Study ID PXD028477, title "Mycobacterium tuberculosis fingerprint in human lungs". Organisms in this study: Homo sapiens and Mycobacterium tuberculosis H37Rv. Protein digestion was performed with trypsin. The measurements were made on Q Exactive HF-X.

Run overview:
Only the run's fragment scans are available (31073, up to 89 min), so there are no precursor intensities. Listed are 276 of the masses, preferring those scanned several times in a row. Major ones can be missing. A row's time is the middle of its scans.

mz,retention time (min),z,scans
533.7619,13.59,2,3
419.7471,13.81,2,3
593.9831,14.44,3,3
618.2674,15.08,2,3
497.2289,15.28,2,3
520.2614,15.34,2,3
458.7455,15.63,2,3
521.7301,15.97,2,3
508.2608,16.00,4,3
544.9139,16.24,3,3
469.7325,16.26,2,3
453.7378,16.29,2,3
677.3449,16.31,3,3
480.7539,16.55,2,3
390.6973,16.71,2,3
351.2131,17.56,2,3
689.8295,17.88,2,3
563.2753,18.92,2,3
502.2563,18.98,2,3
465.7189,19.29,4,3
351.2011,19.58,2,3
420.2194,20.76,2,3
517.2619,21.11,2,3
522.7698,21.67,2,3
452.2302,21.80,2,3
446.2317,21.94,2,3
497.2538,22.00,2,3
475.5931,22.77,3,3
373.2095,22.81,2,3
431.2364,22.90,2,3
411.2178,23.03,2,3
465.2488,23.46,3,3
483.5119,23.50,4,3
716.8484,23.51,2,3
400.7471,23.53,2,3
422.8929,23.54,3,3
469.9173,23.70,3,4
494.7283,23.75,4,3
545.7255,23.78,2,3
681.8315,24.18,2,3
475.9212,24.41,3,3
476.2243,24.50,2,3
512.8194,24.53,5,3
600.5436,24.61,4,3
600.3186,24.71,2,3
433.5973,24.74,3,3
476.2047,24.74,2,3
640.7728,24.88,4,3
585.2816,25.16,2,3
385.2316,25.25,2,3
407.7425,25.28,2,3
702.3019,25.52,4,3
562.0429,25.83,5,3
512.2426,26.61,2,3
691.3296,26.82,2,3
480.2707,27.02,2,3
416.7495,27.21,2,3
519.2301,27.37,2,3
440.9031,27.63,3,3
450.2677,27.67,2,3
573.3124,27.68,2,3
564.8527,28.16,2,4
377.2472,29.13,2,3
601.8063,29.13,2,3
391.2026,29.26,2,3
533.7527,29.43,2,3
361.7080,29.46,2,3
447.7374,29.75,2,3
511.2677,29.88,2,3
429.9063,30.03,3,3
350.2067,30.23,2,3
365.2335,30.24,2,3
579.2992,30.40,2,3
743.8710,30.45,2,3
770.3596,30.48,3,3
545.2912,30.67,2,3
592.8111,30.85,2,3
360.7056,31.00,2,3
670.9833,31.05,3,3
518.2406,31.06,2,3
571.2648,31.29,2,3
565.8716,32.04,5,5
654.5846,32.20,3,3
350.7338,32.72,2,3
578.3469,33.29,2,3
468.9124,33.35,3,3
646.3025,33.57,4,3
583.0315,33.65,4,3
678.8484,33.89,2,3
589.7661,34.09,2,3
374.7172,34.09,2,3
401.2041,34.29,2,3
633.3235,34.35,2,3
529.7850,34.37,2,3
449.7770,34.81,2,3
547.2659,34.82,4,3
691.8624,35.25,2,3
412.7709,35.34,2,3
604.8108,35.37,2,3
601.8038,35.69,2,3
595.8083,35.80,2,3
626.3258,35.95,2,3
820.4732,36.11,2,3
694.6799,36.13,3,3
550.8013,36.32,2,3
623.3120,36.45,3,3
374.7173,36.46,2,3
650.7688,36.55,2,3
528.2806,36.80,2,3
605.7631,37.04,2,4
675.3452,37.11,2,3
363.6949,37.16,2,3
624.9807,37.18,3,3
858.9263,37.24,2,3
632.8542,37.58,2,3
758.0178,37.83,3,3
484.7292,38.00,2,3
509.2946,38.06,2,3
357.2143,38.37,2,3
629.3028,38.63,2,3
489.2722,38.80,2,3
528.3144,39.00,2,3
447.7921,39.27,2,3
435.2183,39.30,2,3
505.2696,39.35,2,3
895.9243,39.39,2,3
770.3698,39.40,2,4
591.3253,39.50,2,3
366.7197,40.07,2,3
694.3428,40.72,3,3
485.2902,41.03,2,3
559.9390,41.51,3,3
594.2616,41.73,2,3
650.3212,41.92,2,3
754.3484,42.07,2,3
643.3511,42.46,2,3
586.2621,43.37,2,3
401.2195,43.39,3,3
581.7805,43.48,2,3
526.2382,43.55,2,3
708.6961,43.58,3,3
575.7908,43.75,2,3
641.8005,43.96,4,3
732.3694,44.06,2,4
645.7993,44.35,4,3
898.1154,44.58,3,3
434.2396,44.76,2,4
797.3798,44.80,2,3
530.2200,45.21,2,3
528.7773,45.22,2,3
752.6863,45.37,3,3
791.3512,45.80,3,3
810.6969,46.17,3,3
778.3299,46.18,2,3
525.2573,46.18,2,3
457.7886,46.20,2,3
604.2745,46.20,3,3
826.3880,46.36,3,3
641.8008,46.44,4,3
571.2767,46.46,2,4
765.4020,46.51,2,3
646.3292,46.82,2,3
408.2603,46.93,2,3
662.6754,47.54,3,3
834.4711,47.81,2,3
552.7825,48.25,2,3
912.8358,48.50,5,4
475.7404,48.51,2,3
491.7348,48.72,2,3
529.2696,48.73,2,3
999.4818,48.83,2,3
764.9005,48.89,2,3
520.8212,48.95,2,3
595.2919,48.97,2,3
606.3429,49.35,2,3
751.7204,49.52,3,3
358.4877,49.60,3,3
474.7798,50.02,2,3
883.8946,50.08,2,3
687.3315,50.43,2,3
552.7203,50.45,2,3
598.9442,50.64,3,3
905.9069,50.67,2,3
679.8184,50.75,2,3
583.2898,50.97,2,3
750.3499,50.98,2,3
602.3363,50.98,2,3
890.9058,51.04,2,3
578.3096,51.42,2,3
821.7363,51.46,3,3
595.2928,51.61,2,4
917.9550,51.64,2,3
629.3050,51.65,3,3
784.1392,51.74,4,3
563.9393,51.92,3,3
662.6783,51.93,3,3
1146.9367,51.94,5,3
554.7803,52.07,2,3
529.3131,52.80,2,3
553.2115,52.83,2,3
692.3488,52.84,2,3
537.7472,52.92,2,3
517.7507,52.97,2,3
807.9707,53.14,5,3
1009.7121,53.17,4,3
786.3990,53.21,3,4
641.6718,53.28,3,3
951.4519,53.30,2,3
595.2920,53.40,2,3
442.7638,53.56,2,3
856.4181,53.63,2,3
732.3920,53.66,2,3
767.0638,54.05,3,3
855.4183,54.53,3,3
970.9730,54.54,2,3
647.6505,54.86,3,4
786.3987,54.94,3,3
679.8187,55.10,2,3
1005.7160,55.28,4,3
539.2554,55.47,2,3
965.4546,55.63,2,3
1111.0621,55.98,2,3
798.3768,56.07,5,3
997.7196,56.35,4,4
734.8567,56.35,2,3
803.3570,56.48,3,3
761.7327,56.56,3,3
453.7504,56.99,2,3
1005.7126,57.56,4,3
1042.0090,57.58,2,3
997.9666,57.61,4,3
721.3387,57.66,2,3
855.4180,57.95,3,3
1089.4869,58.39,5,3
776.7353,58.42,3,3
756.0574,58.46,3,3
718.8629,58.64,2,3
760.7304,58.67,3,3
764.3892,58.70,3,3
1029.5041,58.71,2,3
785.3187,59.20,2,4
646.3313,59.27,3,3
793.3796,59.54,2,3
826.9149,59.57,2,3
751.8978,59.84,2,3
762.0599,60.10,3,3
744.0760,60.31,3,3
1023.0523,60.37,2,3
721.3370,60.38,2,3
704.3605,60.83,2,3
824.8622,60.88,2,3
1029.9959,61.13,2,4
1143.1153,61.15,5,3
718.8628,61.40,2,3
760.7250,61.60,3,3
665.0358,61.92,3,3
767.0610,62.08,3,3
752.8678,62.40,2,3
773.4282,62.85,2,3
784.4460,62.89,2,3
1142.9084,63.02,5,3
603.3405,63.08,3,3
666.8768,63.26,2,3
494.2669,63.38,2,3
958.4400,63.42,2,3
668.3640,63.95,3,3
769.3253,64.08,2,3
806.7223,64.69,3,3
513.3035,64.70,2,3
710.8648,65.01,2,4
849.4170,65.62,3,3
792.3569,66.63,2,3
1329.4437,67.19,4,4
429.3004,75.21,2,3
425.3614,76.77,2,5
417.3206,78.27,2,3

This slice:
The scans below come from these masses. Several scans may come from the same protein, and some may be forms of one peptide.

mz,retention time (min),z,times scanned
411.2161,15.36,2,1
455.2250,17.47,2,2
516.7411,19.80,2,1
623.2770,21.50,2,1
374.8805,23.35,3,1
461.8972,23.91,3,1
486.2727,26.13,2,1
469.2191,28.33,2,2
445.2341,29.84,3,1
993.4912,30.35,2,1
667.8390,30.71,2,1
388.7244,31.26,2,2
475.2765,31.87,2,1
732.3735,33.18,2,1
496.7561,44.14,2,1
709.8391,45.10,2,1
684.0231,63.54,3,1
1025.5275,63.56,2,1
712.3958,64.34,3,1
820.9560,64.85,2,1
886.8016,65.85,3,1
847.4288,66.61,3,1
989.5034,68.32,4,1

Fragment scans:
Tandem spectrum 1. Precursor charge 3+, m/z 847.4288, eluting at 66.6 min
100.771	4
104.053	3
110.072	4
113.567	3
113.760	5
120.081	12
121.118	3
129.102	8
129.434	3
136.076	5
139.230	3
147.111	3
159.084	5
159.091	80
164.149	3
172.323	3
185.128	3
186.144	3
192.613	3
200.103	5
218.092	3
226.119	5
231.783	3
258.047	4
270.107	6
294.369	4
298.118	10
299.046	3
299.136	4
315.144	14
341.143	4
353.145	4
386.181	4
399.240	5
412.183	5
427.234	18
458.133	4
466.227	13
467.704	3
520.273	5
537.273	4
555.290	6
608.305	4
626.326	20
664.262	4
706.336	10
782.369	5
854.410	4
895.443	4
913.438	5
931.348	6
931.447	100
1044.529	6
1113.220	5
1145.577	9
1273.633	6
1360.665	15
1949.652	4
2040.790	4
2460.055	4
Annotated peaks: {"129.102": "y1-H2O", "147.111": "y1", "159.091": "immonium W", "200.103": "QA internal", "226.119": "PQ internal", "270.107": "GPD internal", "315.144": "WQ internal", "341.143": "AGPD internal", "386.181": "WQA internal", "399.240": "a3", "412.183": "PQGE internal", "427.234": "b3", "466.227": "y9^2+", "520.273": "y5", "555.290": "b4", "626.326": "b5", "706.336": "y7", "913.438": "y9-H2O", "931.447": "y9", "1044.529": "y10", "1145.577": "y11", "1273.633": "y13", "1360.665": "y14"}
Proposed sequence: [Formyl]-VLWQAAGPDTISGATIPQGEQSTGK
Confidence: possible, 40%
From: Immunogenic protein MPT63 (mpt63, P9WIP1, Mycobacterium tuberculosis), if the peptide is right

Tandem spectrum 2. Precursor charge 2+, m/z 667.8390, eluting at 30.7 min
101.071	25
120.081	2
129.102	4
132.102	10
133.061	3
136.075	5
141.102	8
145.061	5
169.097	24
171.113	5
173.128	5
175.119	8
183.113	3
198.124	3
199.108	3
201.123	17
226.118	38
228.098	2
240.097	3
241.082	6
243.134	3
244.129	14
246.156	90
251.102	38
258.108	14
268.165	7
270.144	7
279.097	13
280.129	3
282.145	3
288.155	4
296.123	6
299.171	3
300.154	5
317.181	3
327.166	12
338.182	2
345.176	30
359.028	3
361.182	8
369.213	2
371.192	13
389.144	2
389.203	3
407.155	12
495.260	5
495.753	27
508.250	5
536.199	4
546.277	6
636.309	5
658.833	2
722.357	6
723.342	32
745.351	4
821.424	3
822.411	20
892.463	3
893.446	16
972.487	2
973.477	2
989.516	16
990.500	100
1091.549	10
Annotated peaks: {"101.071": "immonium Q", "120.081": "immonium F", "141.102": "PA-CO internal", "145.061": "b2", "169.097": "PA internal", "171.113": "AV internal", "173.128": "VT-CO internal", "175.119": "y1", "183.113": "VT-H2O internal", "199.108": "TP internal", "201.123": "VT internal", "226.118": "b3-H2O", "244.129": "b3", "246.156": "y2", "268.165": "PAV internal", "270.144": "TPA internal", "288.155": "SVT internal", "317.181": "a4", "327.166": "b4-H2O", "345.176": "b4", "361.182": "y3", "369.213": "VTPA internal", "495.260": "b6-H2O", "495.753": "y9^2+", "508.250": "y4", "546.277": "y10^2+", "636.309": "y5", "658.833": "p-H2O^2+", "723.342": "y6", "822.411": "y7", "893.446": "y8", "972.487": "y9-H2O", "973.477": "y9-NH3", "990.500": "y9", "1091.549": "y10"}
Proposed sequence: GSVTPAVSQFN[Deamidated]AR
Confidence: confident, 99%
From: Immunogenic protein MPT63 (mpt63, P9WIP1, Mycobacterium tuberculosis)

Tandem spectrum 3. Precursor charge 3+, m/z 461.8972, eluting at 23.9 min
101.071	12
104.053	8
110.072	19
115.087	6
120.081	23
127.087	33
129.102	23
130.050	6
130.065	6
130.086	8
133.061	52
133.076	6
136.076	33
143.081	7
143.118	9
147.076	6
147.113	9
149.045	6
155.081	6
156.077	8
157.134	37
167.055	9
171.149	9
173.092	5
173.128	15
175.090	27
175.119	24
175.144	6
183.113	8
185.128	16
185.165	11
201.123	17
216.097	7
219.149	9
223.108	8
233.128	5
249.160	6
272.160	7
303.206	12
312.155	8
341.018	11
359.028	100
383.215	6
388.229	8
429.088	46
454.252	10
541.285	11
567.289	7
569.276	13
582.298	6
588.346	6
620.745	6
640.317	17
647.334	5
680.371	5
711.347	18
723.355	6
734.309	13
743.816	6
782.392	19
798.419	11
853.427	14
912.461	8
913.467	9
Annotated peaks: {"101.071": "immonium Q", "104.053": "immonium M", "110.072": "immonium H", "175.090": "a2", "175.119": "y1", "272.160": "SLA internal", "383.215": "y3", "454.252": "y4", "569.276": "y5", "582.298": "y12-H2O^2+", "640.317": "y6", "711.347": "y7", "782.392": "y8", "853.427": "y9"}
Proposed sequence: AMQSLAAAADAAHR
Confidence: confident, 99%
From: Probable peptidoglycan biosynthesis protein MviN (mviN, P9WJK3, Mycobacterium tuberculosis)

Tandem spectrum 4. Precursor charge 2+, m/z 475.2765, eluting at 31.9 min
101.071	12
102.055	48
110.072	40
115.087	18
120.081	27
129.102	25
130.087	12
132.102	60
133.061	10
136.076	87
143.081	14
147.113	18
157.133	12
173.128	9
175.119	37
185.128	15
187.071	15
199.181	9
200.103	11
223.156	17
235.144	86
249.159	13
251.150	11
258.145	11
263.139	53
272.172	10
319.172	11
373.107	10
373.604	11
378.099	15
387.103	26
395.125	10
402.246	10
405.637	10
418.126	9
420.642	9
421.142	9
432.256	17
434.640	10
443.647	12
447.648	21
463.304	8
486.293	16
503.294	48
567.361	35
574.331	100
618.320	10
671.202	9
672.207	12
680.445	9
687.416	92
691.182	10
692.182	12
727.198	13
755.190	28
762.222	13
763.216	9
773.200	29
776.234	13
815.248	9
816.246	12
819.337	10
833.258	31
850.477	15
Annotated peaks: {"136.076": "immonium Y", "175.119": "y1", "235.144": "a2", "258.145": "ISG internal", "263.139": "b2", "319.172": "y3", "432.256": "y4", "503.294": "y5", "574.331": "y6", "687.416": "y7", "850.477": "y8"}
Proposed sequence: VYIAAISGR
Confidence: confident, 99%
From: Trk system potassium uptake protein TrkA (ceoB, Q7D6R7, Mycobacterium tuberculosis)

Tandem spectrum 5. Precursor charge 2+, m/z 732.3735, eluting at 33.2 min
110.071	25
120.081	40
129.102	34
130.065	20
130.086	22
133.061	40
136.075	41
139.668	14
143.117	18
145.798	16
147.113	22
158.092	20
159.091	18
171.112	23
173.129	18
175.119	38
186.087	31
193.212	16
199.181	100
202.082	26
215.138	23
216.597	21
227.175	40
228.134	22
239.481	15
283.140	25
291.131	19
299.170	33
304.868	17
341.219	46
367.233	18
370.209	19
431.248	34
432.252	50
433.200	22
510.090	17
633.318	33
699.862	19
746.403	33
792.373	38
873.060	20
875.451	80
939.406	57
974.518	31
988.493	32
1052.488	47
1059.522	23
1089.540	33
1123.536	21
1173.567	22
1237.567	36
Annotated peaks: {"129.102": "y1-H2O", "130.086": "y1-NH3", "147.113": "y1", "199.181": "a2", "227.175": "b2", "299.170": "LNA internal", "341.219": "b3", "792.373": "y7", "939.406": "y8", "988.493": "y9-CH4SO", "1052.488": "y9", "1123.536": "y10", "1173.567": "y11-CH4SO", "1237.567": "y11"}
Proposed sequence: LLNALM[Oxidation]QDTETAK
Confidence: confident, 99%
From: Trk system potassium uptake protein TrkA (ceoB, Q7D6R7, Mycobacterium tuberculosis)

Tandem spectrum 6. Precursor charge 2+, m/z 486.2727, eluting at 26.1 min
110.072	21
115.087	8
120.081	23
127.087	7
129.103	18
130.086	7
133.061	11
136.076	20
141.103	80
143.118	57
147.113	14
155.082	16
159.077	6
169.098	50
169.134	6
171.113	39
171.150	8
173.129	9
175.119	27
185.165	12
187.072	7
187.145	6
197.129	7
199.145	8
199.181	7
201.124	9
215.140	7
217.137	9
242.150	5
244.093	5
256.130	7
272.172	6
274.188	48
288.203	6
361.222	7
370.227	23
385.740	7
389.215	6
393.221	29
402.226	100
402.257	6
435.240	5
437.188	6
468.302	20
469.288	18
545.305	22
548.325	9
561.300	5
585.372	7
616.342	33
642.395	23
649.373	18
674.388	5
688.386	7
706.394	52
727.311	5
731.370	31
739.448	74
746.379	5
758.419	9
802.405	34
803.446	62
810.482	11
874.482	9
Annotated peaks: {"141.103": "a2", "169.098": "b2", "175.119": "y1", "256.130": "PGT internal", "288.203": "y2", "370.227": "y7-CH4SO^2+", "393.221": "y7-H2O^2+", "402.226": "y7^2+", "435.240": "y3", "548.325": "y4", "585.372": "y5-CH4SO", "642.395": "y6-CH4SO", "649.373": "y5", "688.386": "y6-H2O", "706.394": "y6", "739.448": "y7-CH4SO", "803.446": "y7", "810.482": "y8-CH4SO", "874.482": "y8"}
Proposed sequence: PAPGTIM[Oxidation]LR
Confidence: confident, 99%
From: ATP-dependent 6-phosphofructokinase (pfkA, P9WID7, Mycobacterium tuberculosis)

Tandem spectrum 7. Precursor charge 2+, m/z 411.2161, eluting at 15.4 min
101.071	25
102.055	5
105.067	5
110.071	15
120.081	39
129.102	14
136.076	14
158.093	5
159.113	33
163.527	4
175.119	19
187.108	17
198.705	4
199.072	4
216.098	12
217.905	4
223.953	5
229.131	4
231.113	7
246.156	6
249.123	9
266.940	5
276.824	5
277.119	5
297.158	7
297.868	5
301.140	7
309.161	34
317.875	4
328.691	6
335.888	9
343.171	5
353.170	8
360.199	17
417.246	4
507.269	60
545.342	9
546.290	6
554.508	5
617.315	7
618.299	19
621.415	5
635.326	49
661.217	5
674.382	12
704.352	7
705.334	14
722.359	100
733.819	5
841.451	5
Annotated peaks: {"101.071": "immonium Q", "120.081": "immonium F", "158.093": "y1-NH3", "159.113": "a2", "175.119": "y1", "187.108": "b2", "216.098": "SQ internal", "229.131": "y2-NH3", "246.156": "y2", "297.158": "b3-H2O", "343.171": "y3-NH3", "353.170": "y6-NH3^2+", "360.199": "y3", "507.269": "y4", "618.299": "y5-NH3", "635.326": "y5", "704.352": "y6-H2O", "705.334": "y6-NH3", "722.359": "y6"}
Proposed sequence: VSQFNAR
Confidence: confident, 99%
From: Immunogenic protein MPT63 (mpt63, P9WIP1, Mycobacterium tuberculosis)

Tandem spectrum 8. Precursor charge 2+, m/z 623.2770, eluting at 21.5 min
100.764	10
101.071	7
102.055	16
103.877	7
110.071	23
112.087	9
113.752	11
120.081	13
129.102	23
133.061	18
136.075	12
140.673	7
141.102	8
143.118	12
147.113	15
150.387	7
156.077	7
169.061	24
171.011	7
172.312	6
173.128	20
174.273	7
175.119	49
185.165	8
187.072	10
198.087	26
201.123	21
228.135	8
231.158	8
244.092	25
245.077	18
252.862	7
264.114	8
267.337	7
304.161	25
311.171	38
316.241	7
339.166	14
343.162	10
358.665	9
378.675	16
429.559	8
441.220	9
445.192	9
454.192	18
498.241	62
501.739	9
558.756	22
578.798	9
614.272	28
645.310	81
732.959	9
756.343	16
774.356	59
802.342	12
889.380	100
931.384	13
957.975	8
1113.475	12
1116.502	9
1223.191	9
Annotated peaks: {"102.055": "a1", "110.071": "immonium H", "112.087": "immonium R-NH3", "120.081": "immonium F", "169.061": "b2-H2O", "175.119": "y1", "187.072": "b2", "228.135": "GGL internal", "244.092": "b3", "245.077": "DE internal", "304.161": "y2", "339.166": "b4-H2O", "343.162": "GGLD internal", "378.675": "y6-H2O^2+", "441.220": "y3", "445.192": "y7^2+", "454.192": "b5-H2O", "498.241": "y4", "501.739": "y8^2+", "558.756": "y10^2+", "614.272": "p-H2O^2+", "645.310": "y5", "756.343": "y6-H2O", "774.356": "y6", "889.380": "y7", "1116.502": "y10"}
Proposed sequence: EGGLDEFGHER
Confidence: confident, 99%
From: ATP-dependent 6-phosphofructokinase (pfkA, P9WID7, Mycobacterium tuberculosis)

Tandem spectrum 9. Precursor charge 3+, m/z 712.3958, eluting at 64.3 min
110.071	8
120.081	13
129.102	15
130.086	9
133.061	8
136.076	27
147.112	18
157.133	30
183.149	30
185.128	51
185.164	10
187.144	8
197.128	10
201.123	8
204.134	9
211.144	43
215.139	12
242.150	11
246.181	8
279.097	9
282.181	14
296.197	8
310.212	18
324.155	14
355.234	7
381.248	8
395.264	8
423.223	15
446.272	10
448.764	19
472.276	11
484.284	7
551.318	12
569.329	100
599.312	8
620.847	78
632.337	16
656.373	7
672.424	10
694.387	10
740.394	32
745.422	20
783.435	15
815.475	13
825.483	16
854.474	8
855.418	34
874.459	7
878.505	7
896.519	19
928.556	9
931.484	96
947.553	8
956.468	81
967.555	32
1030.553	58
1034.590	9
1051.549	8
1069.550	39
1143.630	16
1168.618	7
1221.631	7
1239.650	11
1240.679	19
Annotated peaks: no ion series assigned
Proposed sequence: unidentified

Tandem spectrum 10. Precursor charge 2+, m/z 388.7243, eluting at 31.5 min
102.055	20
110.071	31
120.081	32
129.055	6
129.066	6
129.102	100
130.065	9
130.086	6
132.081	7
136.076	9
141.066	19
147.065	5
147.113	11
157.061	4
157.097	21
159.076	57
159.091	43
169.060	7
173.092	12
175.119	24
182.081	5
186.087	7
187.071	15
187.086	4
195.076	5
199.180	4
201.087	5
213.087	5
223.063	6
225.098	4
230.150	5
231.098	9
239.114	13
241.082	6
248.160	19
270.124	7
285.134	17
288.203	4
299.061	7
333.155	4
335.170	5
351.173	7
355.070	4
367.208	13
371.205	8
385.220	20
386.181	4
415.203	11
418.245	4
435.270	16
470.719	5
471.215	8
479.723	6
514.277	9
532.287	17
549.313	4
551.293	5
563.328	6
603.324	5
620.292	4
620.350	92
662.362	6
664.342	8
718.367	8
Annotated peaks: {"120.081": "immonium F", "129.102": "a2", "157.097": "b2", "175.119": "y1", "288.203": "y2", "333.155": "GQF internal", "418.245": "y3-NH3", "435.270": "y3", "563.328": "y4", "603.324": "y5-NH3", "620.350": "y5"}
Proposed sequence: GVGQFLR
Confidence: confident, 98%
From: Possible SOJ/para-related protein (Rv3213c, O05853, Mycobacterium tuberculosis)

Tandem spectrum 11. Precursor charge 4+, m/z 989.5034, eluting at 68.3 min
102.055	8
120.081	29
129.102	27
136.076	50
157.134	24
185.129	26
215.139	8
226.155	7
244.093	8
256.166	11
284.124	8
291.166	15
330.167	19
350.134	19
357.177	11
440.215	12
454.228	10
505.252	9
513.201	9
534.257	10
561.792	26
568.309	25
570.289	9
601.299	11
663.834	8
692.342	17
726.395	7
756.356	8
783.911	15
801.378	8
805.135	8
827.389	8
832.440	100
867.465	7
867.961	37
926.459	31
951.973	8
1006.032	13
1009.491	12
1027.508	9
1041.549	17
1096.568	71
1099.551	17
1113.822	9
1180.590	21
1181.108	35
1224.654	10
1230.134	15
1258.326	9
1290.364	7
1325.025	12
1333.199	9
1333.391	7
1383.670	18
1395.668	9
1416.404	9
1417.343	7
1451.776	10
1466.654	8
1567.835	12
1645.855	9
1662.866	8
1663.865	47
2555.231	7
Annotated peaks: {"102.055": "immonium E", "120.081": "immonium F", "129.102": "y1-H2O", "136.076": "immonium Y", "157.134": "a2", "185.129": "b2", "215.139": "TL internal", "226.155": "KP internal", "244.093": "NE internal", "256.166": "b3", "284.124": "APN[Deamidated] internal", "291.166": "y3", "330.167": "TLD internal", "350.134": "YDA internal", "357.177": "ADAV internal", "440.215": "PN[Deamidated]NL internal", "454.228": "y4", "513.201": "YDAY internal", "568.309": "PN[Deamidated]NLK internal", "570.289": "b6", "601.299": "y5", "726.395": "y13^2+", "756.356": "b8", "783.911": "y14^2+", "801.378": "y7", "827.389": "b9", "832.440": "y15^2+", "867.961": "y16^2+", "926.459": "b10", "1006.032": "y18^2+", "1009.491": "b11-H2O", "1027.508": "b11", "1041.549": "y19^2+", "1096.568": "y10", "1180.590": "y21^2+", "1224.654": "y11", "1230.134": "y22^2+", "1383.670": "b15", "1451.776": "y13", "1645.855": "y15-H2O", "1663.865": "y15"}
Proposed sequence: AIAANEADAVTLDAGLVYDAYLAPN[Deamidated]NLKPVVAEFYGSK
Confidence: probable, 95%
From: Serotransferrin (TF, P02787, Homo sapiens)

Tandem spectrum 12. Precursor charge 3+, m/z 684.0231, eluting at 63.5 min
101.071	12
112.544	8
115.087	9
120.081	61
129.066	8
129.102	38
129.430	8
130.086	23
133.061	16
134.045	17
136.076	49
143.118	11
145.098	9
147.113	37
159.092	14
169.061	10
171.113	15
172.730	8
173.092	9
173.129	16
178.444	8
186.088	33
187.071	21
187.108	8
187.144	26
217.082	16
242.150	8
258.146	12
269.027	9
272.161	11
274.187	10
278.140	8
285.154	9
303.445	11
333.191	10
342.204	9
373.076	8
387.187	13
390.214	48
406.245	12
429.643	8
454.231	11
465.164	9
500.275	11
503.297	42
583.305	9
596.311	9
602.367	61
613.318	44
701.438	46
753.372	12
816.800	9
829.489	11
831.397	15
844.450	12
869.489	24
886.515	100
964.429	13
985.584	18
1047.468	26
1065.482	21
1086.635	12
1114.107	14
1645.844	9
Annotated peaks: {"101.071": "immonium Q", "129.102": "y1-H2O", "130.086": "y1-NH3", "143.118": "a2", "147.113": "y1", "159.092": "immonium W", "171.113": "b2", "186.088": "GQ internal", "217.082": "SE internal", "258.146": "b3", "285.154": "VGQ internal", "333.191": "y2", "387.187": "b4", "390.214": "y3", "465.164": "TM[Oxidation]TD internal", "500.275": "b5", "503.297": "y4", "583.305": "b6-H2O", "602.367": "y5", "701.438": "y6", "829.489": "y7", "831.397": "b8-H2O", "869.489": "y8-NH3", "886.515": "y8", "964.429": "b9", "985.584": "y9", "1047.468": "b10-H2O", "1065.482": "b10", "1086.635": "y10", "1645.844": "y15-H2O"}
Proposed sequence: LGSELTM[Oxidation]TDTVGQVVLGWK
Confidence: confident, 99%
From: Immunogenic protein MPT63 (mpt63, P9WIP1, Mycobacterium tuberculosis)

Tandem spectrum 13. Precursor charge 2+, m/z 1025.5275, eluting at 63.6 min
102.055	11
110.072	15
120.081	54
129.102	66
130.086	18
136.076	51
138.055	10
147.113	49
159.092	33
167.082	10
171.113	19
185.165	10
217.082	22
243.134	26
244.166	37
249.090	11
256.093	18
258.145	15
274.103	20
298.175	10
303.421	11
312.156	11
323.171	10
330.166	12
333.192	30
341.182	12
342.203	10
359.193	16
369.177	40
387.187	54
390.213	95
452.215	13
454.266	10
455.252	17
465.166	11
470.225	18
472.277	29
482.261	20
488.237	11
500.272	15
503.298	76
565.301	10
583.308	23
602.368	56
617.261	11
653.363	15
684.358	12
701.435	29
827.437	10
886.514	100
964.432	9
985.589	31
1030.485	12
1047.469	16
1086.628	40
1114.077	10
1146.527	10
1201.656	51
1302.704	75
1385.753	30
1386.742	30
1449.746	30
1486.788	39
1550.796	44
The same neutral mass as scan 12, in a different charge state and at about the same time. Shared peaks include scan 12's y2, y3, y4, y5, y6, y8, y9 and y10.
Annotated peaks: {"102.055": "immonium E", "129.102": "y1-H2O", "130.086": "y1-NH3", "147.113": "y1", "159.092": "immonium W", "171.113": "b2", "217.082": "SE internal", "243.134": "EL internal", "249.090": "TM[Oxidation] internal", "256.093": "GSE-H2O internal", "258.145": "b3", "274.103": "GSE internal", "312.156": "SEL-H2O internal", "330.166": "SEL internal", "333.192": "y2", "359.193": "a4", "369.177": "b4-H2O", "387.187": "b4", "390.213": "y3", "465.166": "TM[Oxidation]TD internal", "472.277": "a5", "482.261": "b5-H2O", "500.272": "b5", "503.298": "y4", "583.308": "b6-H2O", "602.368": "y5", "684.358": "b7-CH4SO", "701.435": "y6", "886.514": "y8", "964.432": "b9", "985.589": "y9", "1047.469": "b10-H2O", "1086.628": "y10", "1146.527": "b11-H2O", "1201.656": "y11", "1302.704": "y12", "1449.746": "y13", "1486.788": "y14-CH4SO", "1550.796": "y14"}
Proposed sequence: LGSELTM[Oxidation]TDTVGQVVLGWK
Confidence: confident, 99%
From: Immunogenic protein MPT63 (mpt63, P9WIP1, Mycobacterium tuberculosis)

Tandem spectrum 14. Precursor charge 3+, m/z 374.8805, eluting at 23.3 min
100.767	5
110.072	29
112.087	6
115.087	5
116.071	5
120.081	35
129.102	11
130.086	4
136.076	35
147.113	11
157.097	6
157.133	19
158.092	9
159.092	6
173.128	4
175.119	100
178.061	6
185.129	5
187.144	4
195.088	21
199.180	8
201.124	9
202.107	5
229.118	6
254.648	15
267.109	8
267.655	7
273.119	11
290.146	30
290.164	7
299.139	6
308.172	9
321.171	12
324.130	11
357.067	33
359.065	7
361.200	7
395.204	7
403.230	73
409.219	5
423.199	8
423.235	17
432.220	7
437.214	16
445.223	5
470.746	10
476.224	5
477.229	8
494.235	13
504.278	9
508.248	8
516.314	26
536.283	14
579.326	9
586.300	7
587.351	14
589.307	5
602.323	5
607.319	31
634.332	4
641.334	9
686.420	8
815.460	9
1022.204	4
Annotated peaks: {"110.072": "immonium H", "112.087": "immonium R-NH3", "157.133": "AI-CO internal", "158.092": "y1-NH3", "175.119": "y1", "185.129": "AI internal", "195.088": "GH internal", "201.124": "EV-CO internal", "229.118": "EV internal", "267.109": "HE internal", "273.119": "y2-NH3", "290.146": "y2", "290.164": "b3-H2O", "308.172": "b3", "324.130": "GHE internal", "403.230": "y3", "409.219": "a4", "423.199": "GHEV internal", "437.214": "b4", "516.314": "y4", "536.283": "b5", "579.326": "a6", "587.351": "y5", "589.307": "b6-H2O", "607.319": "b6", "686.420": "y6", "815.460": "y7"}
Proposed sequence: IGHEVAIIDR
Confidence: confident, 99%
From: Trk system potassium uptake protein TrkA (ceoB, Q7D6R7, Mycobacterium tuberculosis)

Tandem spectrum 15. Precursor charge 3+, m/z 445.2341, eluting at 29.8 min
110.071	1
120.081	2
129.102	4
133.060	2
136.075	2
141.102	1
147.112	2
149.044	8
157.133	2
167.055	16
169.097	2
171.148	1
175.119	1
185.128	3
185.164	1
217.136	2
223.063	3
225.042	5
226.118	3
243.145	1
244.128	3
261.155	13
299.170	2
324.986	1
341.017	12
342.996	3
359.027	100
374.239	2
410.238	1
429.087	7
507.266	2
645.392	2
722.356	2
Relative to scan 2, this peptide measures about 0.98 Da lighter. Shared peaks include scan 2's b3 and y1. Moved by the same mass: that scan's y4 to 507.266, y6 to 722.356.
Annotated peaks: {"120.081": "immonium F", "175.119": "y1", "226.118": "b3-H2O", "244.128": "b3", "507.266": "y4", "722.356": "y6"}
Proposed sequence: GSVTPAVSQFNAR
Confidence: probable, 90%
From: Immunogenic protein MPT63 (mpt63, P9WIP1, Mycobacterium tuberculosis)

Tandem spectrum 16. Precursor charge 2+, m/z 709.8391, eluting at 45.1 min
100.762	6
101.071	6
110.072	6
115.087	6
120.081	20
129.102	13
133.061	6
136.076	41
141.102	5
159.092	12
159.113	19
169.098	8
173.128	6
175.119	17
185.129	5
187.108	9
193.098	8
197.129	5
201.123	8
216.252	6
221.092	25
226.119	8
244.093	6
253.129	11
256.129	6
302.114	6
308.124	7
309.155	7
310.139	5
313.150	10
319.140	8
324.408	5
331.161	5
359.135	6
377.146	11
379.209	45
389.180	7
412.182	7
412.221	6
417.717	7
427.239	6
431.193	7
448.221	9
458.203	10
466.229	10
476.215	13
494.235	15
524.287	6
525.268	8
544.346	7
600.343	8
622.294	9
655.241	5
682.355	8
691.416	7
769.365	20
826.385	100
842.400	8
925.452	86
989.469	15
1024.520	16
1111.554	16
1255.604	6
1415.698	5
Annotated peaks: {"101.071": "immonium Q", "120.081": "immonium F", "136.076": "immonium Y", "159.113": "SV-CO internal", "169.098": "SV-H2O internal", "175.119": "y1", "187.108": "SV internal", "193.098": "a2", "221.092": "b2", "244.093": "QN[Deamidated] internal", "308.124": "b3", "331.161": "GSSV internal", "377.146": "b4-H2O", "379.209": "y3", "476.215": "b5-H2O", "494.235": "y4", "622.294": "y5", "769.365": "y6", "826.385": "y7", "1024.520": "y9", "1111.554": "y10", "1255.604": "y12"}
Proposed sequence: YGSSVVGFQN[Deamidated]GFR
Confidence: confident, 99%
From: ATP-dependent 6-phosphofructokinase (pfkA, P9WID7, Mycobacterium tuberculosis)

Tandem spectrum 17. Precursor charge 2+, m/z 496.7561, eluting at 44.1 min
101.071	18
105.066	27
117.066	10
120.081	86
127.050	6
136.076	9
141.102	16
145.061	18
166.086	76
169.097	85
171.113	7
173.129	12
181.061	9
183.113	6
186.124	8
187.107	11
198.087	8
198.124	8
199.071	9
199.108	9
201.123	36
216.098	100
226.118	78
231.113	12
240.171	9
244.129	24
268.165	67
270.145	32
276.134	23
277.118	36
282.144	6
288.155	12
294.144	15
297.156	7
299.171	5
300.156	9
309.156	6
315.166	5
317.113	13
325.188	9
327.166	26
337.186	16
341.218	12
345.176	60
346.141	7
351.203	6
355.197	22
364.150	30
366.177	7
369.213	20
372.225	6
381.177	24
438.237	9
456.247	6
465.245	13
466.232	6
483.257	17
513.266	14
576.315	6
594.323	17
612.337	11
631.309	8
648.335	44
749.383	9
Relative to scan 15, the neutral mass is about 341.18 Da lighter. Shared peaks include that scan's b3. Shifted by that mass: that scan's y4 to 166.086 (y1 here), y6 to 381.177 (y3 here).
Annotated peaks: {"101.071": "immonium Q", "117.066": "a2", "120.081": "immonium F", "127.050": "b2-H2O", "141.102": "PA-CO internal", "145.061": "b2", "166.086": "y1", "169.097": "PA internal", "171.113": "AV internal", "173.129": "VT-CO internal", "183.113": "VT-H2O internal", "187.107": "SV internal", "198.087": "SQ-H2O internal", "199.108": "TP internal", "201.123": "VT internal", "216.098": "SQ internal", "226.118": "b3-H2O", "244.129": "b3", "268.165": "PAV internal", "270.145": "TPA internal", "276.134": "y2-H2O", "277.118": "y2-NH3", "288.155": "SVT internal", "294.144": "y2", "297.156": "VSQ-H2O internal", "315.166": "VSQ internal", "327.166": "b4-H2O", "345.176": "b4", "355.197": "PAVS internal", "364.150": "y3-NH3", "369.213": "VTPA internal", "381.177": "y3", "483.257": "PAVSQ internal", "513.266": "b6", "594.323": "b7-H2O", "612.337": "b7", "631.309": "y6-NH3", "648.335": "y6", "749.383": "y7"}
Proposed sequence: GSVTPAVSQF
Confidence: confident, 99%
From: Immunogenic protein MPT63 (mpt63, P9WIP1, Mycobacterium tuberculosis)

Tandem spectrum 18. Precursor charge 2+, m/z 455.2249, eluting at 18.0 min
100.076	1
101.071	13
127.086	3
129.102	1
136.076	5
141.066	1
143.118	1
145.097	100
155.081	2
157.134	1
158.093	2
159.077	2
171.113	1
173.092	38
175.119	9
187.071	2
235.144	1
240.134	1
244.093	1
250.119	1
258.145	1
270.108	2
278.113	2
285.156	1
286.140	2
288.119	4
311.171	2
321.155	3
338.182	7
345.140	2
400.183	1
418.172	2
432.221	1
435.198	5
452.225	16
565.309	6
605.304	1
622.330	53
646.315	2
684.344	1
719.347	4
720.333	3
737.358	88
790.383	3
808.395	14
Annotated peaks: {"136.076": "immonium Y", "143.118": "GI-CO internal", "145.097": "a2", "155.081": "b2-H2O", "158.093": "y1-NH3", "159.077": "AD-CO internal", "171.113": "GI internal", "173.092": "b2", "175.119": "y1", "187.071": "AD internal", "244.093": "ADG internal", "250.119": "NY-CO internal", "270.108": "b3-H2O", "278.113": "NY internal", "285.156": "GIN internal", "286.140": "DGI internal", "288.119": "b3", "321.155": "y2-NH3", "338.182": "y2", "345.140": "b4", "400.183": "DGIN internal", "435.198": "y3-NH3", "452.225": "y3", "565.309": "y4", "605.304": "y5-NH3", "622.330": "y5", "719.347": "y6-H2O", "720.333": "y6-NH3", "737.358": "y6", "790.383": "y7-H2O", "808.395": "y7"}
Proposed sequence: TADGINYR
Confidence: confident, 99%
From: Immunogenic protein MPT63 (mpt63, P9WIP1, Mycobacterium tuberculosis)

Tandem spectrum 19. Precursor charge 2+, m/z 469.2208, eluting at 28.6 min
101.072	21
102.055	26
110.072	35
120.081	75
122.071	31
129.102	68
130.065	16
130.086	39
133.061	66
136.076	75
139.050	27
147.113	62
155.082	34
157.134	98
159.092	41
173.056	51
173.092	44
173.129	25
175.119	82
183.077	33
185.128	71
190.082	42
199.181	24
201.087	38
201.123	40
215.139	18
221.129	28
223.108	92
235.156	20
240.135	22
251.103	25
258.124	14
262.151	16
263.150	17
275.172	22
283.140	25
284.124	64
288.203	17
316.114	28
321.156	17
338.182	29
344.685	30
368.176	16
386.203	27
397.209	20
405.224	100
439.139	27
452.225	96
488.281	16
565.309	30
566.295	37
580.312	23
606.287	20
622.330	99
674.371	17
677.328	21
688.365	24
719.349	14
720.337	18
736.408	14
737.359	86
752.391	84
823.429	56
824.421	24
Relative to scan 18, this peptide measures about 27.99 Da heavier. The peaks in common include that scan's y1, y2, y3, y4, y5 and y6. Shifted by that mass: that scan's b2 to 201.087, b3 to 316.114.
Annotated peaks: {"102.055": "a1", "136.076": "immonium Y", "173.092": "a2", "175.119": "y1", "183.077": "b2-H2O", "201.087": "b2", "316.114": "b3", "321.156": "y2-NH3", "338.182": "y2", "452.225": "y3", "565.309": "y4", "622.330": "y5", "719.349": "y6-H2O", "720.337": "y6-NH3", "737.359": "y6"}
Proposed sequence: [Formyl]-TADGINYR
Confidence: likely, 75%
Also possible: T[Formyl]ADGINYR - unlikely, 5%
From: Immunogenic protein MPT63 (mpt63, P9WIP1, Mycobacterium tuberculosis), if the peptide is right

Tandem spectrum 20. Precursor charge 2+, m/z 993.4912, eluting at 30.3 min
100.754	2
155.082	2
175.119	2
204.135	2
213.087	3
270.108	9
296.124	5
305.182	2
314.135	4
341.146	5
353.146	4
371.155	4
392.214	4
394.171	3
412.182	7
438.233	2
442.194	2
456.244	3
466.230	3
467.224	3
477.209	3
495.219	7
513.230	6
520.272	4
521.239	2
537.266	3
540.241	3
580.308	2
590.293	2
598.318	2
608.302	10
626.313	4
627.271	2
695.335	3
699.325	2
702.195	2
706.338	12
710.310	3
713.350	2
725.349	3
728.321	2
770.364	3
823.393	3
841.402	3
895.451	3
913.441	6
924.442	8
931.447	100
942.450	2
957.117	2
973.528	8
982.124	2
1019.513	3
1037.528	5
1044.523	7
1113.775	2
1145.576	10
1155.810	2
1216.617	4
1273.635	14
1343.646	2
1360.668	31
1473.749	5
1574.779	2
Annotated peaks: {"155.082": "GP internal", "204.135": "y2", "213.087": "PD internal", "270.108": "GPD internal", "296.124": "PDT-H2O internal", "305.182": "y3", "314.135": "PDT internal", "341.146": "AGPD internal", "371.155": "GPDT internal", "392.214": "y4", "394.171": "b5-H2O", "412.182": "b5", "495.219": "b6-H2O", "513.230": "b6", "520.272": "y5", "540.241": "PQGEQ internal", "598.318": "a7", "608.302": "b7-H2O", "626.313": "b7", "627.271": "PQGEQS internal", "695.335": "b8-H2O", "706.338": "y7", "713.350": "b8", "770.364": "b9", "823.393": "b10-H2O", "841.402": "b10", "913.441": "y9-H2O", "924.442": "b11-H2O", "931.447": "y9", "942.450": "b11", "1037.528": "b12-H2O", "1044.523": "y10", "1145.576": "y11", "1216.617": "y12", "1273.635": "y13", "1343.646": "y14-NH3", "1360.668": "y14", "1473.749": "y15"}
Proposed sequence: AAGPDTISGATIPQGEQSTGK
Confidence: confident, 99%
From: Immunogenic protein MPT63 (mpt63, P9WIP1, Mycobacterium tuberculosis)

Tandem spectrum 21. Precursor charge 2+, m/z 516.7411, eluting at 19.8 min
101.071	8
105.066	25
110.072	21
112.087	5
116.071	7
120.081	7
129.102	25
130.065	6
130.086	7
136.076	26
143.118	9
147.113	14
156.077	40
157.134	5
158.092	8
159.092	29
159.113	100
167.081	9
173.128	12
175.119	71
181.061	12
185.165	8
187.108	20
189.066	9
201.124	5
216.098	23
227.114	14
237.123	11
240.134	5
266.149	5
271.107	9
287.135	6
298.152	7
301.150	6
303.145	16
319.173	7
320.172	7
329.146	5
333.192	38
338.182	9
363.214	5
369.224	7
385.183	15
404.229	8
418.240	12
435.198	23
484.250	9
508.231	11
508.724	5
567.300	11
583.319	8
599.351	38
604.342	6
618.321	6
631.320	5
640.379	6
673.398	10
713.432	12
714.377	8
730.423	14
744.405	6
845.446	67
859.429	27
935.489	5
Annotated peaks: no ion series assigned
Proposed sequence: unassigned
A peptide near this m/z would explain some peaks: YRDPVLDR (2+), giving y1 175.119, b2 320.172, b3 435.198, y5 599.351, b5 631.320, y6 714.377, b6 744.405, b7 859.429

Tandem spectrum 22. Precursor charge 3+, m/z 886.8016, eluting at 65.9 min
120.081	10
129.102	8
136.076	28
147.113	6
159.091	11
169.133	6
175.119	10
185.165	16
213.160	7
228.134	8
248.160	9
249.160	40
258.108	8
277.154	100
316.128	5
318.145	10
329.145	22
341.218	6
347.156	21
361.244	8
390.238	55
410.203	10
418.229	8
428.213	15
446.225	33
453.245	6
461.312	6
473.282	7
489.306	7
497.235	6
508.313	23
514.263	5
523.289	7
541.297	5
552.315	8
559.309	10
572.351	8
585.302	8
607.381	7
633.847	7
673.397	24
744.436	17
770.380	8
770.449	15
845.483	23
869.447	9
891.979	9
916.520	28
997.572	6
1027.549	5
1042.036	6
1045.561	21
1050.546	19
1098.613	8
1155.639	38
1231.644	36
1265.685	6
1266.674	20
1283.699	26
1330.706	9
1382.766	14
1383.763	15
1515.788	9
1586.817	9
Annotated peaks: {"136.076": "immonium Y", "159.091": "immonium W", "175.119": "y1", "185.165": "VI-CO internal", "213.160": "VI internal", "228.134": "QV internal", "258.108": "b3-H2O", "316.128": "WE internal", "318.145": "PGY internal", "329.145": "b4-H2O", "347.156": "b4", "418.229": "a5", "428.213": "b5-H2O", "446.225": "b5", "453.245": "PVAGQ internal", "473.282": "y4", "514.263": "PGYPV internal", "523.289": "y10^2+", "541.297": "b6-H2O", "552.315": "PVAGQV internal", "559.309": "b6", "572.351": "y5", "585.302": "PGYPVA internal", "673.397": "y6", "744.436": "y7", "845.483": "y8", "891.979": "y17^2+", "916.520": "y9", "1027.549": "y10-H2O", "1042.036": "y20-NH3^2+", "1045.561": "y10", "1050.546": "y20^2+", "1231.644": "y11", "1330.706": "y12", "1515.788": "y14", "1586.817": "y15"}
Proposed sequence: SSTAVIPGYPVAGQVWEATATVNAIR
Confidence: confident, 99%
From: Immunogenic protein MPT63 (mpt63, P9WIP1, Mycobacterium tuberculosis)

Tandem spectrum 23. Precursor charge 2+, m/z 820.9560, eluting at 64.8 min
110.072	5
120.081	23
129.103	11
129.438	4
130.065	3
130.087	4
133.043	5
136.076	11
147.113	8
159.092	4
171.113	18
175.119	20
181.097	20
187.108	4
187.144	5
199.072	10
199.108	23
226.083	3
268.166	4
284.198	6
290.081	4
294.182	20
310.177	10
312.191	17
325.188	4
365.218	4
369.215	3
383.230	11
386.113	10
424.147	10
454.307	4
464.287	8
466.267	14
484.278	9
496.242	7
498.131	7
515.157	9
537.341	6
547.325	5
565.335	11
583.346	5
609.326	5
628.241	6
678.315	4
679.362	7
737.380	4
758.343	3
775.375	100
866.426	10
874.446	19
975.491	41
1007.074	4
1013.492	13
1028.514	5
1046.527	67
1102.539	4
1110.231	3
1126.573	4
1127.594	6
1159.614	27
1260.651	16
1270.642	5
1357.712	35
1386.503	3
Annotated peaks: {"159.092": "immonium W", "171.113": "b2", "175.119": "y1", "181.097": "PT-H2O internal", "199.108": "PT internal", "268.166": "GIP internal", "284.198": "b3", "294.182": "IPT-H2O internal", "312.191": "IPT internal", "369.215": "GIPT internal", "383.230": "PTIA internal", "464.287": "b5-H2O", "484.278": "PTIAT internal", "583.346": "PTIATV internal", "678.315": "y5", "679.362": "y12^2+", "758.343": "y6-NH3", "775.375": "y6", "874.446": "y7", "975.491": "y8", "1028.514": "y9-H2O", "1046.527": "y9", "1159.614": "y10", "1260.651": "y11", "1357.712": "y12"}
Proposed sequence: LGIPTIATVPWTTDR
Confidence: confident, 99%
From: Trk system potassium uptake protein TrkA (ceoB, Q7D6R7, Mycobacterium tuberculosis)

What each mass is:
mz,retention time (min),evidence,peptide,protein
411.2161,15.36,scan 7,VSQFNAR,mpt63
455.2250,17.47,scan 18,TADGINYR,mpt63
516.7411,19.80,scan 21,unassigned,-
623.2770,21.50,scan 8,EGGLDEFGHER,pfkA
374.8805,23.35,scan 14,IGHEVAIIDR,ceoB
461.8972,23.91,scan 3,AMQSLAAAADAAHR,mviN
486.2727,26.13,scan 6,PAPGTIM[Oxidation]LR,pfkA
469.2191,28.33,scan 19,[Formyl]-TADGINYR (uncertain),"mpt63, if the peptide is right"
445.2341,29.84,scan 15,GSVTPAVSQFNAR,mpt63
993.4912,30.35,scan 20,AAGPDTISGATIPQGEQSTGK,mpt63
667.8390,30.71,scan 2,GSVTPAVSQFN[Deamidated]AR,mpt63
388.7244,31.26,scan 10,GVGQFLR,Possible SOJ/para-related protein (O05853)
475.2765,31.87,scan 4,VYIAAISGR,ceoB
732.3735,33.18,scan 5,LLNALM[Oxidation]QDTETAK,ceoB
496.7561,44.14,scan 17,GSVTPAVSQF,mpt63
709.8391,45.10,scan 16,YGSSVVGFQN[Deamidated]GFR,pfkA
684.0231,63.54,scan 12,LGSELTM[Oxidation]TDTVGQVVLGWK,mpt63
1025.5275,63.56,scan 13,LGSELTM[Oxidation]TDTVGQVVLGWK,mpt63
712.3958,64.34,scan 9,unassigned,-
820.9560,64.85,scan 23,LGIPTIATVPWTTDR,ceoB
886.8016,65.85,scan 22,SSTAVIPGYPVAGQVWEATATVNAIR,mpt63
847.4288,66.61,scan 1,[Formyl]-VLWQAAGPDTISGATIPQGEQSTGK (only a guess),"mpt63, if the peptide is right"
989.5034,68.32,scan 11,AIAANEADAVTLDAGLVYDAYLAPN[Deamidated]NLKPVVAEFYGSK,TF

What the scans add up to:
- Scans 2, 7, 12, 13, 15, 17, 18, 20 and 22: 7 peptides of Immunogenic protein MPT63 (mpt63, P9WIP1, Mycobacterium tuberculosis). These scans cover residues 37-55, 61-107 and 112-132 of its 159 residues. Scans 1 and 19 may belong here too.
- Scans 4, 5, 14 and 23: 4 peptides of Trk system potassium uptake protein TrkA (ceoB, Q7D6R7, Mycobacterium tuberculosis). These scans cover residues 22-31, 111-138 and 197-205 of its 227 residues.
- Scans 6, 8 and 16: 3 peptides of ATP-dependent 6-phosphofructokinase (pfkA, P9WID7, Mycobacterium tuberculosis). These scans cover residues 30-42 and 227-246 of its 343 residues.